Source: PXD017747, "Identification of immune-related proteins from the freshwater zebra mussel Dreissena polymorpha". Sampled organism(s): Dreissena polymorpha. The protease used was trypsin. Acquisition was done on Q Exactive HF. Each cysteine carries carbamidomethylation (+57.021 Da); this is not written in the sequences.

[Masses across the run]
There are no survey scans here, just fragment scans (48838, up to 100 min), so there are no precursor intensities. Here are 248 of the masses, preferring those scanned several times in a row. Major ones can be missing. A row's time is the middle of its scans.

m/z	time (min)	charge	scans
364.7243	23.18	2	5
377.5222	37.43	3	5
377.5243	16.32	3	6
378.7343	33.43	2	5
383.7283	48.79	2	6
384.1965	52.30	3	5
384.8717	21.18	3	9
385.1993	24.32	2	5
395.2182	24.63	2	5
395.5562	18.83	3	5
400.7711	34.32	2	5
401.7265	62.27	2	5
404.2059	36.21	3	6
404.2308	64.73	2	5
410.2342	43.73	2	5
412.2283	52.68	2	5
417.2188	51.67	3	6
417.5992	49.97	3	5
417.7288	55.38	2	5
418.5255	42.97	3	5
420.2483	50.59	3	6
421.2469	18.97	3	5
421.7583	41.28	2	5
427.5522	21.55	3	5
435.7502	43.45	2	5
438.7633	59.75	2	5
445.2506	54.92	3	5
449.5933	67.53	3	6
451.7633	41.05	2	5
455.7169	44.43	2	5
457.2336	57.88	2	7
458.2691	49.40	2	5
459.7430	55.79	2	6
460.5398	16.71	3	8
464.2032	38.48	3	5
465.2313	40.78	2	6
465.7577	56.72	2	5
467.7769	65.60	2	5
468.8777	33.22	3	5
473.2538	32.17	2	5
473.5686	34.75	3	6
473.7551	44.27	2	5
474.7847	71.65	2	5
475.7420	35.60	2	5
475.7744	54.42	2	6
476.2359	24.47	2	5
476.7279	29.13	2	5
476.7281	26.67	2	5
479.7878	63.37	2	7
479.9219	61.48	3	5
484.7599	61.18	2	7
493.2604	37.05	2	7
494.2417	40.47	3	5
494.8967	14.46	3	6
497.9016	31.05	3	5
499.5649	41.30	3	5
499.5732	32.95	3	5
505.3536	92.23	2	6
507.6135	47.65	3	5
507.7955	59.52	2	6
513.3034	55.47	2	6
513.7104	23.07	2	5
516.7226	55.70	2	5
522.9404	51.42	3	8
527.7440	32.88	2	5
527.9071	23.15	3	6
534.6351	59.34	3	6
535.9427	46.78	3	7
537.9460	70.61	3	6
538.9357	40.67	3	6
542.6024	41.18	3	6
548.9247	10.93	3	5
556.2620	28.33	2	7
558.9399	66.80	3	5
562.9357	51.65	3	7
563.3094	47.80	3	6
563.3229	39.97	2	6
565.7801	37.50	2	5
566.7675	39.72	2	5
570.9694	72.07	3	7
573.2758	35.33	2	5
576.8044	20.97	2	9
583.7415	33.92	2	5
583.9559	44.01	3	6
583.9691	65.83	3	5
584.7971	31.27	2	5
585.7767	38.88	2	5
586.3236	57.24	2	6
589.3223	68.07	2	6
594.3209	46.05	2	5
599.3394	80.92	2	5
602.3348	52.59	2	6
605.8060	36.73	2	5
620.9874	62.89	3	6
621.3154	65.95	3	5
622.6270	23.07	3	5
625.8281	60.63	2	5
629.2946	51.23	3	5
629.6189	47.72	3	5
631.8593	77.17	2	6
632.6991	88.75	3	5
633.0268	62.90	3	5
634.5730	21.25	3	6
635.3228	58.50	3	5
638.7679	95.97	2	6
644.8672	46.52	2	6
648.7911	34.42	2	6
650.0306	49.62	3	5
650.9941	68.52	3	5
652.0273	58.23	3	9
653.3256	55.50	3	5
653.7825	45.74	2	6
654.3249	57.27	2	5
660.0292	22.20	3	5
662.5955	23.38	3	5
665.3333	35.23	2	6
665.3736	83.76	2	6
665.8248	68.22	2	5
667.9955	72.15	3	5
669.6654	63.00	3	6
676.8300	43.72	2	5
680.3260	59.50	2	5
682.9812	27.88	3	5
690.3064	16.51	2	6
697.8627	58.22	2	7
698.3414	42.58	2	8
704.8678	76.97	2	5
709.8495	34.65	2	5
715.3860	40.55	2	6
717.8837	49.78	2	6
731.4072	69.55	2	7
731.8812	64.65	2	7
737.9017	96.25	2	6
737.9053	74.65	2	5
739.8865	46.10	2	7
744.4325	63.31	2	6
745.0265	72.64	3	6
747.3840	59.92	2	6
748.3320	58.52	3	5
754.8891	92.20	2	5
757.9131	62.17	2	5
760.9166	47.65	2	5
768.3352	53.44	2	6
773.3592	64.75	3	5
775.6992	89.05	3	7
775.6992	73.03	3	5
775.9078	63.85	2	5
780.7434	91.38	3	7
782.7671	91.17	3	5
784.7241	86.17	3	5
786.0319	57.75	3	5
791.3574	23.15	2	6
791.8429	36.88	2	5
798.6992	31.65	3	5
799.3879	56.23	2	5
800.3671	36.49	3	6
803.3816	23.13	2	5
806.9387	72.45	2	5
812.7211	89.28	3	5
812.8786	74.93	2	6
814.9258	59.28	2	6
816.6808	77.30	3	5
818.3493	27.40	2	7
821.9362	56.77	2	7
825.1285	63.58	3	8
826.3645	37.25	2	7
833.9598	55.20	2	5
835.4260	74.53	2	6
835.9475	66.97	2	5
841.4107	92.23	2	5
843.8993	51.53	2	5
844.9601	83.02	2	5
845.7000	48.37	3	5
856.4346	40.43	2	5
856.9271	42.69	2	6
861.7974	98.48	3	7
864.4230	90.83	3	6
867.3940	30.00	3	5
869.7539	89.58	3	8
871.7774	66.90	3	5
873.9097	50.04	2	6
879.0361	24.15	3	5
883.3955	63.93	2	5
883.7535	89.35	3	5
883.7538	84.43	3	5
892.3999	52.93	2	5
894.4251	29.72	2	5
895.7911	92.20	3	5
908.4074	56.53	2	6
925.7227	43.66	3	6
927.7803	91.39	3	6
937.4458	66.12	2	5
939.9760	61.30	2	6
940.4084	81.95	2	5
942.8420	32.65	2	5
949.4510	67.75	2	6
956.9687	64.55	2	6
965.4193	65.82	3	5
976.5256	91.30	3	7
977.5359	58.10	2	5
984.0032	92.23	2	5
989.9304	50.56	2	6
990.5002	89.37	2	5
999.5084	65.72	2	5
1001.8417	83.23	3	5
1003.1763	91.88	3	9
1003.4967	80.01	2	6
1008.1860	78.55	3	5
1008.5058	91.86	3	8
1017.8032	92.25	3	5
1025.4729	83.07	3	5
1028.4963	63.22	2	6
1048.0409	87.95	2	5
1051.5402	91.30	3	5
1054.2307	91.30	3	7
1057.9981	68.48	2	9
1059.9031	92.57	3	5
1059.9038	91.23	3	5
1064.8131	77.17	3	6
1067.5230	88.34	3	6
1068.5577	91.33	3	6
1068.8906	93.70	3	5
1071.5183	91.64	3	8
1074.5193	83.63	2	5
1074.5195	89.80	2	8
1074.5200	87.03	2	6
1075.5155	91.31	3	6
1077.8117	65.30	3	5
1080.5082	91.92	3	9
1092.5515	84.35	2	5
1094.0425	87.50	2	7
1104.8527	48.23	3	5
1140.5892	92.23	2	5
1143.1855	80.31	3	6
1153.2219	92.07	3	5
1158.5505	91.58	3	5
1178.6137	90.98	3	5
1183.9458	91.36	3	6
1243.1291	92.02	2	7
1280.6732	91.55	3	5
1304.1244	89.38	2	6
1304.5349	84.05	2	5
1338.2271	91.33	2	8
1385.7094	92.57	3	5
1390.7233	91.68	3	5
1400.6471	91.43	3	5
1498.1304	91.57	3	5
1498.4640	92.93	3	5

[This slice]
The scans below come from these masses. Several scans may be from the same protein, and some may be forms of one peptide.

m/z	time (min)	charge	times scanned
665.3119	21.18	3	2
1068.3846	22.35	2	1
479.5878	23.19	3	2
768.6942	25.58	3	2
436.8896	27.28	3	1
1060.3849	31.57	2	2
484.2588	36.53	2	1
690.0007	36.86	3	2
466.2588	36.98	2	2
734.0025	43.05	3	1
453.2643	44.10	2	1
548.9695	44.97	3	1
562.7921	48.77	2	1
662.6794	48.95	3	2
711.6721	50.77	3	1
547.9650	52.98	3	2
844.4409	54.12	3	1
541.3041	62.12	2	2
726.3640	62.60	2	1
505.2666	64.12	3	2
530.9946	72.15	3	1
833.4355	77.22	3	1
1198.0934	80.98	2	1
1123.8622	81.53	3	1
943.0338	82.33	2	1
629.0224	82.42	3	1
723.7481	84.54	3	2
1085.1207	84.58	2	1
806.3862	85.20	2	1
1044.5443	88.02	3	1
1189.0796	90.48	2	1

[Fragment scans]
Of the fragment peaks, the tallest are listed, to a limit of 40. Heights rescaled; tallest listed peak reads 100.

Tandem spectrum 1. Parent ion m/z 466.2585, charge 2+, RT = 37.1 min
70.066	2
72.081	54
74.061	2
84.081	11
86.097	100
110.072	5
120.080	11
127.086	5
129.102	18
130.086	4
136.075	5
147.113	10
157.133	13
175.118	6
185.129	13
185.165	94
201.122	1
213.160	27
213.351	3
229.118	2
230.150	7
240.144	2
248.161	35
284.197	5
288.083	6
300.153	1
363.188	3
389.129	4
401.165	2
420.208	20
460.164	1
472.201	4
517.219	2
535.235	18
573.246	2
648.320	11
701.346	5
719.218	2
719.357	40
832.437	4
Best hit: VIALDGDTK
Match probability: 99%
Close rivals: -
From: transketolase (DPMN_120763, A0A9D4JSG3)
Labelled peaks: 72.08 V immonium, 74.06 T immonium, 84.08 K-NH3 immonium, 86.10 L/I immonium, 129.10 y1-H2O, 130.09 y1-NH3, 147.11 y1, 157.13 internal-IA-CO, 185.13 internal-IA, 185.17 a2, 201.12 internal-LD-CO, 213.16 b2, 229.12 internal-LD, 230.15 y2-H2O, 248.16 y2, 284.20 b3, 288.08 internal-DGD, 300.15 internal-ALD, 363.19 y3, 389.13 internal-DGDT, 401.17 internal-LDGD, 420.21 y4, 535.24 y5, 648.32 y6, 701.35 y7-H2O, 719.36 y7, 832.44 y8

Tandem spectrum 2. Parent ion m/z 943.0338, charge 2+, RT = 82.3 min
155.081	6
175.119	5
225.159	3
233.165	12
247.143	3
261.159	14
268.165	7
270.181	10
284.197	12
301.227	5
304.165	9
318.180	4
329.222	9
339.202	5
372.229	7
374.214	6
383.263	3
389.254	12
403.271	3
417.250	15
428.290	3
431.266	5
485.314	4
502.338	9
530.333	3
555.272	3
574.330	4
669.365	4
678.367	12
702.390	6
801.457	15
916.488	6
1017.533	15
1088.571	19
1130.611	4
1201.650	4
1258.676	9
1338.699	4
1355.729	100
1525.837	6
Best hit: LFVGLPGLATDVQTVAQR
Match probability: 99%
Close rivals: -
From: Proteasome subunit beta (DPMN_057576, A0A9D4HEI1)
Labelled peaks: 155.08 internal-PG, 175.12 y1, 233.17 a2, 247.14 internal-FV, 261.16 b2, 268.17 internal-GLP, 270.18 internal-VGL, 304.17 internal-FVG, 339.20 internal-PGLA, 374.21 y3, 389.25 a4, 417.25 b4, 502.34 a5, 530.33 b5, 574.33 y5, 669.37 y13-H2O^2, 678.37 y13^2, 702.39 y6, 801.46 y7, 916.49 y8, 1017.53 y9, 1088.57 y10, 1201.65 y11, 1258.68 y12, 1338.70 y13-NH3, 1355.73 y13, 1525.84 y15

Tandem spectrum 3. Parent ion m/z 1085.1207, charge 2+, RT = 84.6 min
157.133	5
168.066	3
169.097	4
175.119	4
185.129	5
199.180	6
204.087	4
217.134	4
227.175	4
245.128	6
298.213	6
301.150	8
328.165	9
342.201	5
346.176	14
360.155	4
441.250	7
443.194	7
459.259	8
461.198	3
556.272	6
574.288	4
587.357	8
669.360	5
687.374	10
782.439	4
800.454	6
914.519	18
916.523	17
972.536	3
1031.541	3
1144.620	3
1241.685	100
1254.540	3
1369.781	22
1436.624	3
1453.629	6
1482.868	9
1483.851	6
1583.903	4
Best hit: IIDPFTLKPLDAATILSNAR
Match probability: 99%
Close rivals: -
From: transketolase (DPMN_120763, A0A9D4JSG3)
Labelled peaks: 175.12 y1, 199.18 a2, 217.13 internal-PF-CO, 227.18 b2, 245.13 internal-PF, 328.17 internal-PFT-H2O, 342.20 b3, 346.18 internal-PFT, 360.16 internal-DPF, 459.26 internal-PFTL, 587.36 internal-PFTLK, 669.36 b6-H2O, 687.37 b6, 782.44 b7-H2O, 800.45 b7, 914.52 y17^2, 916.52 y9, 1031.54 y10, 1144.62 y11, 1241.69 y12, 1369.78 y13, 1482.87 y14, 1583.90 y15

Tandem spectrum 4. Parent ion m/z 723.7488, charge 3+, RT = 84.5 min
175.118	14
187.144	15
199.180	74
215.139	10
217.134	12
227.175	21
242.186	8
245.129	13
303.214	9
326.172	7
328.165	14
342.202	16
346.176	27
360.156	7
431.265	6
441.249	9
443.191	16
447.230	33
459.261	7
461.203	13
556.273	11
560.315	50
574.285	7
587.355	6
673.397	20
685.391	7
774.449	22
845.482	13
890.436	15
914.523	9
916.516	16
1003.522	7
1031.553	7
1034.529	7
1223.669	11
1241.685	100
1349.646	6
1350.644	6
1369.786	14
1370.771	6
The same neutral mass as scan 3, at another charge and at about the same time. Shared peaks include scan 3's b2, b3, y1, y9, y10, y12, y13 and y17^2.
Best hit: IIDPFTLKPLDAATILSNAR
Match probability: 99%
Close rivals: -
From: transketolase (DPMN_120763, A0A9D4JSG3)
Labelled peaks: 175.12 y1, 187.14 internal-TL-CO, 199.18 a2, 215.14 internal-TL, 217.13 internal-PF-CO, 227.18 b2, 242.19 internal-LK, 245.13 internal-PF, 326.17 internal-IDP, 328.17 internal-PFT-H2O, 342.20 b3, 346.18 internal-PFT, 360.16 internal-DPF, 447.23 y4, 459.26 internal-PFTL, 461.20 internal-DPFT, 560.32 y5, 587.36 internal-PFTLK, 673.40 y6, 685.39 y13^2, 774.45 y7, 845.48 y8, 914.52 y17^2, 916.52 y9, 1031.55 y10, 1223.67 y12-H2O, 1241.69 y12, 1369.79 y13

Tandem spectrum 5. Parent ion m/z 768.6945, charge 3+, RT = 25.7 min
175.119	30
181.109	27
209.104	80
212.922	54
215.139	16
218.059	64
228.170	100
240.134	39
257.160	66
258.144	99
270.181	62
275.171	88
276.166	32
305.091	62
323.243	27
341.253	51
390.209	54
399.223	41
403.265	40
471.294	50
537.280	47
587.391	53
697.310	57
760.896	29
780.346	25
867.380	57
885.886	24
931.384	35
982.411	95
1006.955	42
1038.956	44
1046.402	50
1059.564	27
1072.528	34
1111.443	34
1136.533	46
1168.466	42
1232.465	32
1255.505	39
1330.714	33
Best hit: unidentified

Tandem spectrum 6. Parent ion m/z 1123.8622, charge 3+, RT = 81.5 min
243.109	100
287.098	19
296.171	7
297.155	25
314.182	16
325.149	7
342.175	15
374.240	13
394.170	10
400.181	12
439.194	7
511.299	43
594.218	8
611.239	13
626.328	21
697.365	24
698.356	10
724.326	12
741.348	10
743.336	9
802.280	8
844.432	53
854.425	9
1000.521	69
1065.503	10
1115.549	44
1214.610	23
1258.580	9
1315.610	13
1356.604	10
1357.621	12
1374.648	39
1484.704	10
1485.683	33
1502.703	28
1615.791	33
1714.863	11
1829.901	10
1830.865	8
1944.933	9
Best hit: GNAVNGDILAEADGQDDVIQCVDGVFADHNLK
Match probability: 75%
Close rivals: anything else (25%)
Labelled peaks: 243.11 b3, 287.10 internal-NGD, 314.18 a4, 325.15 b4-NH3, 342.18 b4, 374.24 y3, 400.18 internal-NGDI, 439.19 b5-NH3, 511.30 y4, 611.24 b7-NH3, 626.33 y5, 697.37 y6, 724.33 b8-NH3, 741.35 b8, 743.34 y13-NH3^2, 844.43 y7, 854.43 b9, 1000.52 y9, 1065.50 y19^2, 1115.55 y10, 1214.61 y11, 1258.58 y23^2, 1357.62 y12-NH3, 1374.65 y12, 1484.70 y13-H2O, 1485.68 y13-NH3, 1502.70 y13, 1615.79 y14, 1714.86 y15, 1829.90 y16, 1944.93 y17

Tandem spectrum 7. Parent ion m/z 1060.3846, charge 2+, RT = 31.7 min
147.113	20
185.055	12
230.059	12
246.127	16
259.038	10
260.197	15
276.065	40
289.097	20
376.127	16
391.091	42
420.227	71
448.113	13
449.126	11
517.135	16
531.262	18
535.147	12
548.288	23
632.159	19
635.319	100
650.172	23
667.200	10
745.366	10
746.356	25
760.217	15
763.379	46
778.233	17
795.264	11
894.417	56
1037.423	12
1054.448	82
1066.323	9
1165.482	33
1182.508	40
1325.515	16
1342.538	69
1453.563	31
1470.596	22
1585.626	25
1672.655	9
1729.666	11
Best hit: CDDGSDQCQCMQSQCIK
Match probability: 98%
Close rivals: -
From: Alpha-macroglobulin receptor-binding domain-containing protein (DPMN_187016, A0A9D4DN83)
Labelled peaks: 147.11 y1, 260.20 y2, 276.07 b2, 289.10 internal-QC, 376.13 internal-SQC, 391.09 b3, 420.23 y3, 448.11 b4, 449.13 internal-CQC, 517.14 b5-H2O, 531.26 y4-NH3, 535.15 b5, 548.29 y4, 632.16 b6-H2O, 635.32 y5, 650.17 b6, 745.37 y6-H2O, 746.36 y6-NH3, 760.22 b7-H2O, 763.38 y6, 778.23 b7, 894.42 y7, 1037.42 y8-NH3, 1054.45 y8, 1066.32 b9, 1165.48 y9-NH3, 1182.51 y9, 1325.52 y10-NH3, 1342.54 y10, 1453.56 y11-NH3, 1470.60 y11, 1585.63 y12, 1672.66 y13, 1729.67 y14

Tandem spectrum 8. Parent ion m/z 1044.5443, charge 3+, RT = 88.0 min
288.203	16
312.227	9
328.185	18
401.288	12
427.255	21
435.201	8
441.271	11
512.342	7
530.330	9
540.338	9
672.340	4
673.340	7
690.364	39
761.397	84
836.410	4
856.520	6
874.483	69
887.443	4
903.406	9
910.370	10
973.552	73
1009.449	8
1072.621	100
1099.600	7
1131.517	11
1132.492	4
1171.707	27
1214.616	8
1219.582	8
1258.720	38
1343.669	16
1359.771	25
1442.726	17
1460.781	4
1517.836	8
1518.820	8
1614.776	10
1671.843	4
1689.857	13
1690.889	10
Best hit: VLVDISKTQDDEVGDGTTSVVVLACELLR
Match probability: 99%
Close rivals: -
From: CCT-beta (DPMN_052626, A0A9D4CLM0)
Labelled peaks: 288.20 y2, 312.23 b3, 328.19 internal-LVD, 401.29 y3, 427.26 b4, 441.27 internal-LVDI, 512.34 a5, 530.33 y4, 540.34 b5, 672.34 b12^2, 673.34 y5-NH3, 690.36 y5, 761.40 y6, 836.41 b16^2, 856.52 b8, 874.48 y7, 973.55 y8, 1072.62 y9, 1099.60 b10, 1214.62 b11, 1258.72 y11, 1343.67 b12, 1359.77 y12, 1442.73 b13, 1517.84 y14, 1614.78 b15

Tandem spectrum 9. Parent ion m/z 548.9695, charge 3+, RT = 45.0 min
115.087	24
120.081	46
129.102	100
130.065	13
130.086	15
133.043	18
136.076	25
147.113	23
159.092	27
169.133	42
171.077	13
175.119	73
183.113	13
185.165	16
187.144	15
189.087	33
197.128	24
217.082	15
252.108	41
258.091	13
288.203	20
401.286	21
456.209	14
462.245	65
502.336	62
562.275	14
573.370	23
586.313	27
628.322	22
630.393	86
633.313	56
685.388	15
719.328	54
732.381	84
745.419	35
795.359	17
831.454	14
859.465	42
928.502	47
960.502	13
Best hit: SEKIQVTNDGATILR
Match probability: 99%
Close rivals: -
From: CCT-beta (DPMN_052626, A0A9D4CLM0)
Labelled peaks: 175.12 y1, 189.09 a2, 217.08 b2, 288.20 y2, 401.29 y3, 502.34 y4, 573.37 y5, 586.31 b5, 630.39 y6, 685.39 b6, 745.42 y7, 859.47 y8, 960.50 y9
Looks chimeric with: HNPLPCPVVAQCVR, charge 3, m/z 549.61; its peaks: 252.11 b2, 462.25 b4, 562.28 y4, 633.31 y5, 719.33 b6, 732.38 y6, 831.45 y7, 928.50 y8

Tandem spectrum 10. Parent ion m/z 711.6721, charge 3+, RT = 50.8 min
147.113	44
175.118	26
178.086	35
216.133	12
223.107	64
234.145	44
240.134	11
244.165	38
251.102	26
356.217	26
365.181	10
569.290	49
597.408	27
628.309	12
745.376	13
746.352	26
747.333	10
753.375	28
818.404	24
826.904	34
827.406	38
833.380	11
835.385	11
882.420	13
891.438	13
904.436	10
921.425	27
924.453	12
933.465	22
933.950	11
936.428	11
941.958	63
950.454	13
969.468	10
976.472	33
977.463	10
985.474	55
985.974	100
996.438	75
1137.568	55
Best hit: YSTEFPRDPASDRFVMSK
Match probability: 99%
Close rivals: -
From: transketolase (DPMN_120763, A0A9D4JSG3)
Labelled peaks: 147.11 y1, 216.13 y2-H2O, 223.11 a2, 234.15 y2, 251.10 b2, 365.18 y3, 569.29 y10^2, 628.31 y16^3, 753.38 y13^2, 818.40 y14-NH3^2, 826.90 y14^2, 827.41 y14^2 iso1, 835.39 b14^2, 882.42 y15-H2O^2, 891.44 y15^2, 941.96 y16^2, 950.45 b16^2, 969.47 y8, 976.47 y17-H2O^2, 985.47 y17^2, 985.97 y17^2 iso1, 996.44 b8, 1137.57 y10

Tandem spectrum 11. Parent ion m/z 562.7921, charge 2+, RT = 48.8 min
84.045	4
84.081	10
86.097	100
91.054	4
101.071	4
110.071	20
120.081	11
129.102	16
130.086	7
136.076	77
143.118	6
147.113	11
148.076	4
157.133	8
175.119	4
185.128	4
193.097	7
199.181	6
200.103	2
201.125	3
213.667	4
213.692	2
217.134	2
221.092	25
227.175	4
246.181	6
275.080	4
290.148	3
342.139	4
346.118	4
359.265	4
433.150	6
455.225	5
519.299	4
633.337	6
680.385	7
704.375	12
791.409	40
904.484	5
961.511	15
Best hit: YGISANCIVK
Match probability: 99%
Close rivals: -
From: transketolase (DPMN_120763, A0A9D4JSG3)
Labelled peaks: 84.08 K-NH3 immonium, 86.10 L/I immonium, 129.10 y1-H2O, 130.09 y1-NH3, 136.08 Y immonium, 147.11 y1, 193.10 a2, 201.13 internal-IS, 221.09 b2, 246.18 y2, 275.08 internal-NC, 346.12 internal-ANC, 359.27 y3, 433.15 internal-SANC, 519.30 y4, 633.34 y5, 704.38 y6, 791.41 y7, 904.48 y8, 961.51 y9

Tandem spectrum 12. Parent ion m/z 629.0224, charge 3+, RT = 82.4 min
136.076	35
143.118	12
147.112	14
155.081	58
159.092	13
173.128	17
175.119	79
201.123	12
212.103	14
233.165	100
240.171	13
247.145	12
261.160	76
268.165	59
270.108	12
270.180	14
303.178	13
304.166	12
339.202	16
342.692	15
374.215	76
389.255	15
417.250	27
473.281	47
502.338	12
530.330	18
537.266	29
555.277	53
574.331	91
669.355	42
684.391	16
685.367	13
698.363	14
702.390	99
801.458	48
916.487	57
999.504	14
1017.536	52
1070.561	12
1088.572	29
Same neutral mass as scan 2, at another charge and at about the same time. Recurring here: that scan's y1, y3, y5, y6, y7, y8, y9 and y10.
Best hit: LFVGLPGLATDVQTVAQR
Match probability: 99%
Close rivals: -
From: Proteasome subunit beta (DPMN_057576, A0A9D4HEI1)
Labelled peaks: 155.08 internal-PG, 173.13 internal-TV-CO, 175.12 y1, 201.12 internal-TV, 233.17 a2, 247.15 internal-FV, 261.16 b2, 268.17 internal-GLP, 270.18 internal-VGL, 303.18 y2, 304.17 internal-FVG, 339.20 internal-PGLA, 342.69 y6-H2O^2, 374.22 y3, 389.26 a4, 417.25 b4, 473.28 y4, 502.34 a5, 530.33 b5, 555.28 internal-PGLATD, 574.33 y5, 669.36 y13-H2O^2, 685.37 y6-NH3, 702.39 y6, 801.46 y7, 916.49 y8, 1017.54 y9, 1070.56 y10-H2O, 1088.57 y10

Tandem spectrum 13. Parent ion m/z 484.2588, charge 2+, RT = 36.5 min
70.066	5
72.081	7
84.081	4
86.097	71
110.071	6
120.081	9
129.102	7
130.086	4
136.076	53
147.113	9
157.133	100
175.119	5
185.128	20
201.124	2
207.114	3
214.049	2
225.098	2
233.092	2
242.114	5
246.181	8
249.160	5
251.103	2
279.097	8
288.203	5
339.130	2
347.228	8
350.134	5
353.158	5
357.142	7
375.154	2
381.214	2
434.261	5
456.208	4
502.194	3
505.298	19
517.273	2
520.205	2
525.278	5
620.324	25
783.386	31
Best hit: ALYDASTVK
Match probability: 99%
Close rivals: -
From: transketolase (DPMN_120763, A0A9D4JSG3)
Labelled peaks: 72.08 V immonium, 84.08 K-NH3 immonium, 86.10 L/I immonium, 129.10 y1-H2O, 130.09 y1-NH3, 136.08 Y immonium, 147.11 y1, 157.13 a2, 185.13 b2, 201.12 internal-TV, 246.18 y2, 251.10 internal-YD-CO, 279.10 internal-YD, 347.23 y3, 350.13 internal-YDA, 434.26 y4, 505.30 y5, 620.32 y6, 783.39 y7

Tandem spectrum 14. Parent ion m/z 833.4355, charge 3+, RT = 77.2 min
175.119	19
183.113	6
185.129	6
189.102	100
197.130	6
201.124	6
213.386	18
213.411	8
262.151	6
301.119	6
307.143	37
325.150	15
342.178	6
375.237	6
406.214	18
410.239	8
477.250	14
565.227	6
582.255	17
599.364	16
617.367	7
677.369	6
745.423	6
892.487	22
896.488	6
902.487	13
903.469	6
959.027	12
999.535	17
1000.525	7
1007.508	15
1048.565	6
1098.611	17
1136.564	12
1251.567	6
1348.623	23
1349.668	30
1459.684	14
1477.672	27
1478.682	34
Best hit: (pyro)-QVNQELFDMALKVNQASPAQRK
Match probability: 90%
Close rivals: -
From: Alpha-macroglobulin receptor-binding domain-containing protein (DPMN_187016, A0A9D4DN83)
Labelled peaks: 183.11 a2, 307.14 b3-H2O, 325.15 b3, 342.18 internal-VNQ, 565.23 b5-NH3, 582.26 b5, 599.36 y5, 902.49 y16^2, 959.03 y17^2, 999.54 y9, 1098.61 y10

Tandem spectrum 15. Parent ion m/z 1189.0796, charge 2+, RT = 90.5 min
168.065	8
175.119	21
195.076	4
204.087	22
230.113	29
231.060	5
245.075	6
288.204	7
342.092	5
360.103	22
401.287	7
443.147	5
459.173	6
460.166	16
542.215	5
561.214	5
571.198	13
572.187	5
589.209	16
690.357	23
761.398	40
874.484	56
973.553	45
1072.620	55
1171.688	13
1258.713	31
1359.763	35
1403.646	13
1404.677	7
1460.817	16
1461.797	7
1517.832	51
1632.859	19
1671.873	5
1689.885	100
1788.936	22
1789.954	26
Against scan 8, this peptide measures about 754.47 Da lighter. The peaks in common include scan 8's y5, y6, y7, y8, y9, y11, y12 and y14. Moved by the same mass: scan 8's b12 to 589.21 (b5 here).
Best hit: TQDDEVGDGTTSVVVLACELLR
Match probability: 99%
Close rivals: -
From: CCT-beta (DPMN_052626, A0A9D4CLM0)
Labelled peaks: 175.12 y1, 230.11 b2, 231.06 internal-DD, 245.08 internal-DE, 288.20 y2, 342.09 internal-DDE-H2O, 360.10 internal-DDE, 401.29 y3, 459.17 internal-DDEV, 460.17 b4, 561.21 a5, 571.20 b5-H2O, 572.19 b5-NH3, 589.21 b5, 690.36 y5, 761.40 y6, 874.48 y7, 973.55 y8, 1072.62 y9, 1171.69 y10, 1258.71 y11, 1359.76 y12, 1460.82 y13, 1517.83 y14, 1632.86 y15, 1671.87 y16-H2O, 1689.89 y16, 1788.94 y17, 1789.95 y17 iso1

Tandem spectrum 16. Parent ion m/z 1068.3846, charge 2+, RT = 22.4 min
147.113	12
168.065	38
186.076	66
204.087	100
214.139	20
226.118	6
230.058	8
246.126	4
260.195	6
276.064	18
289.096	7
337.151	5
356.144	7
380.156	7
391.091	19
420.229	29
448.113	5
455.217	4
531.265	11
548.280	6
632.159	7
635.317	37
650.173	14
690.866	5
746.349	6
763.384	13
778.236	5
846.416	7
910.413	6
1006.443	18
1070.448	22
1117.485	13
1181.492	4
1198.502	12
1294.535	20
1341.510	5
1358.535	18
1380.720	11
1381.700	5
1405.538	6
Compared with scan 7, this peptide measures about 16.00 Da heavier. The peaks in common include that scan's b6, b7, y1, y2, y3, y4, y5 and y6. Shifted by that mass: that scan's y7 to 910.41, y8 to 1070.45, y9 to 1198.50, y10 to 1358.54.
Best hit: CDDGSDQCQCM(ox)QSQCIK
Match probability: 99%
Close rivals: -
From: Alpha-macroglobulin receptor-binding domain-containing protein (DPMN_187016, A0A9D4DN83)
Labelled peaks: 147.11 y1, 260.20 y2, 276.06 b2, 289.10 internal-QC, 391.09 b3, 420.23 y3, 448.11 b4, 531.27 y4-NH3, 548.28 y4, 632.16 b6-H2O, 635.32 y5, 650.17 b6, 746.35 y6-NH3, 763.38 y6, 778.24 b7, 846.42 y7-CH4SO, 910.41 y7, 1006.44 y8-CH4SO, 1070.45 y8, 1198.50 y9, 1294.54 y10-CH4SO, 1341.51 y10-NH3, 1358.54 y10

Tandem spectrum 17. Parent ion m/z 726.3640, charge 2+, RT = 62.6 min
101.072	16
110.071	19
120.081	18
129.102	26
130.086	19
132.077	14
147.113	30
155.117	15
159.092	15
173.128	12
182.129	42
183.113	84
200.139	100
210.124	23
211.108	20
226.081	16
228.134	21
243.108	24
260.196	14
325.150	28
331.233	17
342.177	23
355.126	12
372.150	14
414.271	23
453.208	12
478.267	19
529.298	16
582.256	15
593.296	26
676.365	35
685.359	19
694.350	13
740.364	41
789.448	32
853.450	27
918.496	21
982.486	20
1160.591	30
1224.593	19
Best hit: QVNQELFDM(ox)ALK
Match probability: 99%
Close rivals: -
From: Alpha-macroglobulin receptor-binding domain-containing protein (DPMN_187016, A0A9D4DN83)
Labelled peaks: 101.07 a1, 120.08 F immonium, 129.10 y1-H2O, 130.09 y1-NH3, 147.11 y1, 200.14 a2, 210.12 b2-H2O, 211.11 b2-NH3, 228.13 b2, 243.11 internal-NQ, 260.20 y2, 325.15 b3-NH3, 331.23 y3, 342.18 b3, 372.15 internal-NQE, 414.27 y4-CH4SO, 453.21 b4-NH3, 478.27 y4, 529.30 y5-CH4SO, 582.26 b5-NH3, 593.30 y5, 676.37 y6-CH4SO, 694.35 b6-H2O, 740.36 y6, 789.45 y7-CH4SO, 853.45 y7, 918.50 y8-CH4SO, 982.49 y8, 1160.59 y10-CH4SO, 1224.59 y10

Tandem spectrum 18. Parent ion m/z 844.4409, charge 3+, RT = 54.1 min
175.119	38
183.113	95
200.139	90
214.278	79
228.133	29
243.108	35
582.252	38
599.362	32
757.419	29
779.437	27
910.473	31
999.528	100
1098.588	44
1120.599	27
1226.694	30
Against scan 14, this peptide measures about 33.02 Da heavier. Recurring here: that scan's y5, y9 and y10.
Best hit: QVNQELFDM(ox)ALKVNQASPAQRK
Match probability: 90%
Close rivals: -
From: Alpha-macroglobulin receptor-binding domain-containing protein (DPMN_187016, A0A9D4DN83)
Labelled peaks: 200.14 a2, 228.13 b2, 243.11 internal-NQ, 582.25 b5-NH3, 599.36 y5, 757.42 y7, 779.44 y14^2, 910.47 y16^2, 999.53 y9, 1098.59 y10, 1226.69 y11

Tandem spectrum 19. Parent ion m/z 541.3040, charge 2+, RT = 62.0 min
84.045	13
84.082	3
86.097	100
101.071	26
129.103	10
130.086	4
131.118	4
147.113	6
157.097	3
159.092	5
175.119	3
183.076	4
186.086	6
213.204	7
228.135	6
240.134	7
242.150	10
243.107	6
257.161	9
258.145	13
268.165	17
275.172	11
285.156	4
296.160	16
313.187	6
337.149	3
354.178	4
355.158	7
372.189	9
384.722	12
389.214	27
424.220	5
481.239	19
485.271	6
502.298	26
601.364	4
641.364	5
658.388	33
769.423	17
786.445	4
Best hit: (pyro)-QAIQGVLNQK
Match probability: 99%
Close rivals: -
From: Alpha-macroglobulin receptor-binding domain-containing protein (DPMN_187016, A0A9D4DN83)
Labelled peaks: 84.05 a1, 84.08 K-NH3 immonium, 86.10 L/I immonium, 101.07 Q immonium, 129.10 y1-H2O, 130.09 y1-NH3, 147.11 y1, 157.10 internal-GV, 183.08 b2, 186.09 internal-QG, 228.14 internal-LN, 242.15 internal-IQ, 243.11 internal-NQ, 257.16 y2-H2O, 258.15 y2-NH3, 268.17 a3, 275.17 y2, 285.16 internal-QGV, 296.16 b3, 313.19 internal-AIQ, 372.19 y3-NH3, 389.21 y3, 424.22 b4, 481.24 b5, 485.27 y4-NH3, 502.30 y4, 601.36 y5, 641.36 y6-NH3, 658.39 y6, 769.42 y7-NH3, 786.45 y7

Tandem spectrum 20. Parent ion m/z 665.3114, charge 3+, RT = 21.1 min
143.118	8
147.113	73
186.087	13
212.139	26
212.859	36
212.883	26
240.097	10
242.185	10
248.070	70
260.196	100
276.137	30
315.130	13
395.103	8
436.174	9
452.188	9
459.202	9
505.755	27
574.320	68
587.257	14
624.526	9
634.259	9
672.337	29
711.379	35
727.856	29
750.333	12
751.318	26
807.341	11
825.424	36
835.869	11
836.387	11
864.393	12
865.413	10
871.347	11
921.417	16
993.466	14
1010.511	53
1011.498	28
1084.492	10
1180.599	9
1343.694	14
Best hit: SCM(ox)KQYGIGQNHGQEIK
Match probability: 99%
Close rivals: -
From: Alpha-macroglobulin receptor-binding domain-containing protein (DPMN_187016, A0A9D4DN83)
Labelled peaks: 147.11 y1, 186.09 internal-GQ, 242.19 y2-H2O, 248.07 b2, 260.20 y2, 276.14 internal-M(ox)K, 315.13 internal-GQE, 395.10 b3, 436.17 b7^2, 452.19 internal-HGQE, 459.20 b4-CH4SO, 505.76 y9^2, 574.32 y5, 587.26 b5-CH4SO, 672.34 y12^2, 711.38 y6, 727.86 y13-NH3^2, 807.34 b7-CH4SO, 825.42 y7, 865.41 y15-NH3^2, 871.35 b7, 993.47 y9-NH3, 1010.51 y9, 1180.60 y11, 1343.69 y12

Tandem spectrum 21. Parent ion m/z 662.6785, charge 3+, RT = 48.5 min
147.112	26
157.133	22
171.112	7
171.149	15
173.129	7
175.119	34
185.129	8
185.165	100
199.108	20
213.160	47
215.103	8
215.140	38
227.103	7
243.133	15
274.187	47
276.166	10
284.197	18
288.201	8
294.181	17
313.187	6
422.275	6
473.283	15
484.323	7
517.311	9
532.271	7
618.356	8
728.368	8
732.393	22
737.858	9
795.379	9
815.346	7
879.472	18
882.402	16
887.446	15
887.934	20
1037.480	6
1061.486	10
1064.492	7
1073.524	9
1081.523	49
Relative to scan 1, the neutral mass is about 1054.51 Da heavier. Shared peaks include scan 1's b2, b3 and y1.
Best hit: VIALDGDTKNSTFSDKFK
Match probability: 90%
Close rivals: -
From: transketolase (DPMN_120763, A0A9D4JSG3)
Labelled peaks: 147.11 y1, 185.17 a2, 213.16 b2, 284.20 b3, 294.18 y2, 422.28 y3, 737.86 y13^2, 795.38 y14^2, 887.45 y16^2, 1073.52 y9

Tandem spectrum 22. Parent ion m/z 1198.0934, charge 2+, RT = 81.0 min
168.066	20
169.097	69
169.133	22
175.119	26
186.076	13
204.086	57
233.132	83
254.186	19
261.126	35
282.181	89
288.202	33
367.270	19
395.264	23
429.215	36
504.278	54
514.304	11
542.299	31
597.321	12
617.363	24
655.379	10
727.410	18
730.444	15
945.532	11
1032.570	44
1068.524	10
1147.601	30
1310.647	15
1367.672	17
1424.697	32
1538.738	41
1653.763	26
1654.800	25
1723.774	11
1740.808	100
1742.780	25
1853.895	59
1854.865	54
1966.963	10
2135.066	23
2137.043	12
Best hit: M(ox)IPAIISDNGGYDSSQLISELR
Match probability: 99%
Close rivals: -
From: CCT-beta (DPMN_052626, A0A9D4CLM0)
Labelled peaks: 169.10 internal-PA, 175.12 y1, 233.13 a2, 261.13 b2, 282.18 internal-IPA, 288.20 y2, 395.26 internal-IPAI, 429.22 b4, 504.28 y4, 514.30 a5, 542.30 b5, 597.32 internal-PAIISD, 617.36 y5, 655.38 b6, 730.44 y6, 945.53 y8, 1032.57 y9, 1147.60 y10, 1310.65 y11, 1367.67 y12, 1424.70 y13, 1538.74 y14, 1653.76 y15, 1723.77 y16-NH3, 1740.81 y16, 1853.90 y17, 1966.96 y18, 2135.07 y20

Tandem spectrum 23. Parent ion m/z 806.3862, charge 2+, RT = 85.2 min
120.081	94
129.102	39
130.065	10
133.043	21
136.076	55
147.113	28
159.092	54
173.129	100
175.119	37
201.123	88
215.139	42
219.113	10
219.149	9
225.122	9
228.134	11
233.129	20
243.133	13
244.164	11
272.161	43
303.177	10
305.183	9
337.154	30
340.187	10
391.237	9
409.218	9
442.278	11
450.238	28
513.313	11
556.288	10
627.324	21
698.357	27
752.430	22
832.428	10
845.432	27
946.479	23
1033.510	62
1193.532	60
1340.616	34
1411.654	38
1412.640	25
Best hit: TVAFCSTFAAFFSR
Match probability: 99%
Close rivals: -
From: transketolase (DPMN_120763, A0A9D4JSG3)
Labelled peaks: 120.08 F immonium, 133.04 C(cam) immonium, 173.13 a2, 175.12 y1, 201.12 b2, 219.11 internal-AF, 244.16 a3, 272.16 b3, 409.22 y3, 556.29 y4, 627.32 y5, 698.36 y6, 845.43 y7, 946.48 y8, 1033.51 y9, 1193.53 y10, 1340.62 y11, 1411.65 y12

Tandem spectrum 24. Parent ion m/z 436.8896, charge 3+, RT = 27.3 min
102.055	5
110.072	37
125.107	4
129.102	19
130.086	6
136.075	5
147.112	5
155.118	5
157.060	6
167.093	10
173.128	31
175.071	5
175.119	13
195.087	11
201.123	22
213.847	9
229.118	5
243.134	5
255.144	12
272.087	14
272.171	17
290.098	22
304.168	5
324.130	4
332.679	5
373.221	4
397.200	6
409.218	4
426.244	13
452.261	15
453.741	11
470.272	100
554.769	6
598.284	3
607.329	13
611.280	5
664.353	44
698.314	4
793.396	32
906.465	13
Best hit: LSSDLEGHPTPR
Match probability: 99%
Close rivals: -
From: transketolase (DPMN_120763, A0A9D4JSG3)
Labelled peaks: 102.06 E immonium, 110.07 H immonium, 157.06 internal-SS-H2O, 167.09 internal-GH-CO, 173.13 a2, 175.07 internal-SS, 175.12 y1, 195.09 internal-GH, 201.12 b2, 229.12 internal-DL, 243.13 internal-LE, 255.14 y2-NH3, 272.09 internal-SSD-H2O, 272.17 y2, 290.10 internal-SSD, 304.17 y5^2, 324.13 internal-EGH, 332.68 y6^2, 373.22 y3, 397.20 y7^2, 452.26 y4-H2O, 453.74 y8^2, 470.27 y4, 554.77 y10^2, 598.28 y11^2, 607.33 y5, 664.35 y6, 793.40 y7, 906.47 y8

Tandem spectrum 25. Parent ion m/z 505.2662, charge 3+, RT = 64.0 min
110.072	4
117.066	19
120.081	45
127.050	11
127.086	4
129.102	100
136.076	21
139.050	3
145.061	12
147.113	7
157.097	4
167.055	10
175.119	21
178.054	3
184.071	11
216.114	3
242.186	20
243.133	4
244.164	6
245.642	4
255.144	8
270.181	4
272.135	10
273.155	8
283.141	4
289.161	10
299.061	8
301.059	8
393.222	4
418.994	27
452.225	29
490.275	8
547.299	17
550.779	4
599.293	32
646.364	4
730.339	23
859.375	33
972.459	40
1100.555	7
Best hit: GSGVLKIEMFYNR
Match probability: 99%
Close rivals: -
From: Alpha-macroglobulin receptor-binding domain-containing protein (DPMN_187016, A0A9D4DN83)
Labelled peaks: 117.07 a2, 120.08 F immonium, 127.05 b2-H2O, 129.10 internal-GV-CO, 136.08 Y immonium, 145.06 b2, 157.10 internal-GV, 175.12 y1, 184.07 b3-H2O, 242.19 internal-LK, 243.13 internal-IE, 270.18 internal-GVL, 272.14 y2-NH3, 283.14 b4-H2O, 289.16 y2, 452.23 y3, 550.78 y8^2, 599.29 y4, 730.34 y5, 859.38 y6, 972.46 y7, 1100.56 y8

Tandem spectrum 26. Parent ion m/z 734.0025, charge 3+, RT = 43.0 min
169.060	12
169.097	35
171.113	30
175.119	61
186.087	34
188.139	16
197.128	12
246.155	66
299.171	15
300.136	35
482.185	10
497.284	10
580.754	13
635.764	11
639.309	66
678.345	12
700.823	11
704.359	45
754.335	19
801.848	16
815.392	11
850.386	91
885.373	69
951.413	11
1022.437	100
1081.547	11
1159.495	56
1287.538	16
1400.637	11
Best hit: LGQSDPAMLQHHMDTYEAR
Match probability: 99%
Close rivals: -
From: transketolase (DPMN_120763, A0A9D4JSG3)
Labelled peaks: 169.10 internal-PA, 171.11 b2, 175.12 y1, 186.09 internal-GQ, 246.16 y2, 299.17 b3, 300.14 internal-PAM, 635.76 y10-NH3^2, 639.31 y5, 700.82 y11^2, 754.34 y6, 850.39 y14^2, 885.37 y7, 951.41 y16^2, 1022.44 y8, 1159.50 y9, 1287.54 y10, 1400.64 y11

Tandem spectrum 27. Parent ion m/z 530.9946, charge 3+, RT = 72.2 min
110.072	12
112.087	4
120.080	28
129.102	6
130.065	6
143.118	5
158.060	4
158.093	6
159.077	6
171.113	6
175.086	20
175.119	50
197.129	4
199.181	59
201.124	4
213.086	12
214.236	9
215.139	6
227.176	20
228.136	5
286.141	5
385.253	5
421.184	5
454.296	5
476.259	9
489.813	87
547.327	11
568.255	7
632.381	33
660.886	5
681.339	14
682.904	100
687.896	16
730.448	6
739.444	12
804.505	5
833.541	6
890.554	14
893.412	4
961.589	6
Best hit: ILTGLDAGPVRLPLR
Match probability: 99%
Close rivals: -
From: N-acetylneuraminate lyase (DPMN_027192, A0A9D4LUT4)
Labelled peaks: 112.09 R-NH3 immonium, 143.12 internal-GL-CO, 158.09 y1-NH3, 159.08 internal-TG, 171.11 internal-GL, 175.12 y1, 197.13 internal-PV, 199.18 a2, 215.14 internal-LT, 227.18 b2, 286.14 internal-GLD, 385.25 y3, 454.30 y8^2, 489.81 y9^2, 547.33 b11^2, 632.38 y12^2, 682.90 y13^2, 730.45 y14-H2O^2, 739.44 y14^2, 833.54 y7-NH3, 890.55 y8-NH3, 961.59 y9-NH3

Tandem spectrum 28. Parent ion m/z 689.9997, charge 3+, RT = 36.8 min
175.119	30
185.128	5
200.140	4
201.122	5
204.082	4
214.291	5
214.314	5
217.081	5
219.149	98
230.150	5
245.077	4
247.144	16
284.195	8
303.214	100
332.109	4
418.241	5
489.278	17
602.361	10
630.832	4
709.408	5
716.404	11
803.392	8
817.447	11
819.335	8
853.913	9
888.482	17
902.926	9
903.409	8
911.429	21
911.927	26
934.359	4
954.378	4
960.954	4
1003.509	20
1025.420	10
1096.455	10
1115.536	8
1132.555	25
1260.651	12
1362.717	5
Best hit: FVDTDETKEDATNIADKR
Match probability: 99%
Close rivals: -
From: 5'-AMP-activated protein kinase subunit beta-1 (DPMN_093875, A0A9D4L4X5)
Labelled peaks: 175.12 y1, 185.13 internal-IA, 217.08 internal-DT, 219.15 a2, 230.15 internal-TK, 245.08 internal-DE, 247.14 b2, 303.21 y2, 332.11 internal-DTD, 418.24 y3, 489.28 y4, 602.36 y5, 630.83 y11^2, 716.40 y6, 803.39 y14^2, 817.45 y7, 853.91 y15^2, 888.48 y8, 911.43 y16^2, 911.93 y16^2 iso1, 960.95 y17^2, 1003.51 y9, 1115.54 y10-NH3, 1132.56 y10, 1260.65 y11

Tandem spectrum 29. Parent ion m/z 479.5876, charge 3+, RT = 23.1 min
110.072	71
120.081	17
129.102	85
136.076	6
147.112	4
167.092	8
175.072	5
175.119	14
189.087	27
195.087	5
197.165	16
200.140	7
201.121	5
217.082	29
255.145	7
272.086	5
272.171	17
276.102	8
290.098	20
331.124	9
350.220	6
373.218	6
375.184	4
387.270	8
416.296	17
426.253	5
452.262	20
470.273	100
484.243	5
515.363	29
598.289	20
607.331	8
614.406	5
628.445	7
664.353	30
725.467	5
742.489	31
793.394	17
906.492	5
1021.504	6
Against scan 24, the neutral mass is about 128.09 Da heavier. The peaks in common include that scan's y1, y2, y3, y4, y5, y6, y7 and y11^2.
Best hit: KLSSDLEGHPTPR
Match probability: 99%
Close rivals: -
From: transketolase (DPMN_120763, A0A9D4JSG3)
Labelled peaks: 110.07 H immonium, 167.09 internal-GH-CO, 175.07 internal-SS, 175.12 y1, 195.09 internal-GH, 201.12 internal-LS, 255.15 y2-NH3, 272.09 internal-SSD-H2O, 272.17 y2, 290.10 internal-SSD, 373.22 y3, 452.26 y4-H2O, 470.27 y4, 484.24 b9^2, 598.29 y11^2, 607.33 y5, 664.35 y6, 793.39 y7, 1021.50 y9

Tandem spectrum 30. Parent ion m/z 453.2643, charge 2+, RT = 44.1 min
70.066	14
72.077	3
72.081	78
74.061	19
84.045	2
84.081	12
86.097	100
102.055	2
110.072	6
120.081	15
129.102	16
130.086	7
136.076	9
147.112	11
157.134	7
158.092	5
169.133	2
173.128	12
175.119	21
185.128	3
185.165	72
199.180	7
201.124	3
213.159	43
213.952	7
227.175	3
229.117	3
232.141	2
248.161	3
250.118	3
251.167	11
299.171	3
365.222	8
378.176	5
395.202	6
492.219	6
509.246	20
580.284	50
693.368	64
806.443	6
Best hit: VLLANYGR
Match probability: 99%
Close rivals: -
From: SUEL-type lectin domain-containing protein (DPMN_084501, A0A9D3YDX6)
Labelled peaks: 72.08 V immonium, 86.10 L/I immonium, 136.08 Y immonium, 157.13 internal-LA-CO, 158.09 y1-NH3, 175.12 y1, 185.13 internal-LA, 185.17 a2, 199.18 internal-LL-CO, 213.16 b2, 227.18 internal-LL, 232.14 y2, 299.17 internal-LAN, 378.18 y3-NH3, 395.20 y3, 492.22 y4-NH3, 509.25 y4, 580.28 y5, 693.37 y6

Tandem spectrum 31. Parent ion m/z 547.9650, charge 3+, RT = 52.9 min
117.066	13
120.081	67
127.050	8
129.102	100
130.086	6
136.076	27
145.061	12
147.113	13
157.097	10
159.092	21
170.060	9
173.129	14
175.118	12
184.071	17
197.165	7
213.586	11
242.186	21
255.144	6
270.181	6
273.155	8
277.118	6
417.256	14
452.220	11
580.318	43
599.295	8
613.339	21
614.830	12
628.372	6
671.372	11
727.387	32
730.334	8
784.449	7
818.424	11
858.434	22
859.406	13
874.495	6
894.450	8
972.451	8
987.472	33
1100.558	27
Compared with scan 25, this peptide measures about 128.10 Da heavier. Recurring here: that scan's b2. Moved by the same mass: that scan's y2 to 417.26 (y3 here), y3 to 580.32 (y4 here), y4 to 727.39 (y5 here), y5 to 858.43 (y6 here), y6 to 987.47 (y7 here).
Best hit: GSGVLKIEMFYNRK
Match probability: 99%
Close rivals: -
From: Alpha-macroglobulin receptor-binding domain-containing protein (DPMN_187016, A0A9D4DN83)
Labelled peaks: 117.07 a2, 120.08 F immonium, 127.05 b2-H2O, 129.10 y1-H2O, 130.09 y1-NH3, 136.08 Y immonium, 145.06 b2, 147.11 y1, 157.10 internal-GV, 184.07 b3-H2O, 242.19 internal-LK, 270.18 internal-GVL, 417.26 y3, 580.32 y4, 614.83 y9^2, 671.37 y10^2, 727.39 y5, 784.45 b8, 858.43 y6, 987.47 y7, 1100.56 y8

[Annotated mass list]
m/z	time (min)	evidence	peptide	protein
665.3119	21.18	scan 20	SCM(ox)KQYGIGQNHGQEIK	Alpha-macroglobulin receptor-binding domain-containing protein (A0A9D4DN83)
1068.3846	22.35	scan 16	CDDGSDQCQCM(ox)QSQCIK	Alpha-macroglobulin receptor-binding domain-containing protein (A0A9D4DN83)
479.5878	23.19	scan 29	KLSSDLEGHPTPR	transketolase (A0A9D4JSG3)
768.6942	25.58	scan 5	unlabelled	-
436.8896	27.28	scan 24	LSSDLEGHPTPR	transketolase (A0A9D4JSG3)
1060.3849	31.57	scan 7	CDDGSDQCQCMQSQCIK	Alpha-macroglobulin receptor-binding domain-containing protein (A0A9D4DN83)
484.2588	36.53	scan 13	ALYDASTVK	transketolase (A0A9D4JSG3)
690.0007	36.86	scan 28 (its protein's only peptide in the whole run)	FVDTDETKEDATNIADKR	5'-AMP-activated protein kinase subunit beta-1 (A0A9D4L4X5) (rests on one peptide)
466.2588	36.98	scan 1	VIALDGDTK	transketolase (A0A9D4JSG3)
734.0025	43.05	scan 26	LGQSDPAMLQHHMDTYEAR	transketolase (A0A9D4JSG3)
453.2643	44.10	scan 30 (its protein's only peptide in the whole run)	VLLANYGR	SUEL-type lectin domain-containing protein (A0A9D3YDX6) (rests on one peptide)
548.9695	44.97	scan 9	SEKIQVTNDGATILR	CCT-beta (A0A9D4CLM0)
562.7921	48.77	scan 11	YGISANCIVK	transketolase (A0A9D4JSG3)
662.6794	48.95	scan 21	VIALDGDTKNSTFSDKFK	transketolase (A0A9D4JSG3)
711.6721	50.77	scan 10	YSTEFPRDPASDRFVMSK	transketolase (A0A9D4JSG3)
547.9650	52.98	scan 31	GSGVLKIEMFYNRK	Alpha-macroglobulin receptor-binding domain-containing protein (A0A9D4DN83)
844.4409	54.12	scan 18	QVNQELFDM(ox)ALKVNQASPAQRK	Alpha-macroglobulin receptor-binding domain-containing protein (A0A9D4DN83)
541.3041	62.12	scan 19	(pyro)-QAIQGVLNQK	Alpha-macroglobulin receptor-binding domain-containing protein (A0A9D4DN83)
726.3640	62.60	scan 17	QVNQELFDM(ox)ALK	Alpha-macroglobulin receptor-binding domain-containing protein (A0A9D4DN83)
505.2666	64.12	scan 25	GSGVLKIEMFYNR	Alpha-macroglobulin receptor-binding domain-containing protein (A0A9D4DN83)
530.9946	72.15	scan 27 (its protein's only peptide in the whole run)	ILTGLDAGPVRLPLR	N-acetylneuraminate lyase (A0A9D4LUT4) (rests on one peptide)
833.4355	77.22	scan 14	(pyro)-QVNQELFDMALKVNQASPAQRK	Alpha-macroglobulin receptor-binding domain-containing protein (A0A9D4DN83)
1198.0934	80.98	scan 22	M(ox)IPAIISDNGGYDSSQLISELR	CCT-beta (A0A9D4CLM0)
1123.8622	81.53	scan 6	GNAVNGDILAEADGQDDVIQCVDGVFADHNLK (uncertain)	-
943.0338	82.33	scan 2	LFVGLPGLATDVQTVAQR	Proteasome subunit beta (A0A9D4HEI1)
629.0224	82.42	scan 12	LFVGLPGLATDVQTVAQR	Proteasome subunit beta (A0A9D4HEI1)
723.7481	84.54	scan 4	IIDPFTLKPLDAATILSNAR	transketolase (A0A9D4JSG3)
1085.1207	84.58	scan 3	IIDPFTLKPLDAATILSNAR	transketolase (A0A9D4JSG3)
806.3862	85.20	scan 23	TVAFCSTFAAFFSR	transketolase (A0A9D4JSG3)
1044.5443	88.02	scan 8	VLVDISKTQDDEVGDGTTSVVVLACELLR	CCT-beta (A0A9D4CLM0)
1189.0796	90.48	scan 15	TQDDEVGDGTTSVVVLACELLR	CCT-beta (A0A9D4CLM0)

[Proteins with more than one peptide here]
- Scans 1, 3, 4, 10, 11, 13, 21, 23, 24, 26 and 29: 10 peptides of transketolase (DPMN_120763, A0A9D4JSG3). These scans cover residues 58-75, 102-114, 187-205, 227-235, 339-356, 386-399, 535-554 and 609-618 of its 625 residues.
- Scans 7, 14, 16, 17, 18, 19, 20, 25 and 31: 7 peptides of Alpha-macroglobulin receptor-binding domain-containing protein (DPMN_187016, A0A9D4DN83). These scans cover residues 21-34, 98-107, 209-225 and 228-266 of its 332 residues.
- Scans 8, 9, 15 and 22: 4 peptides of CCT-beta (DPMN_052626, A0A9D4CLM0). These scans cover residues 56-70, 81-109 and 370-391 of its 460 residues.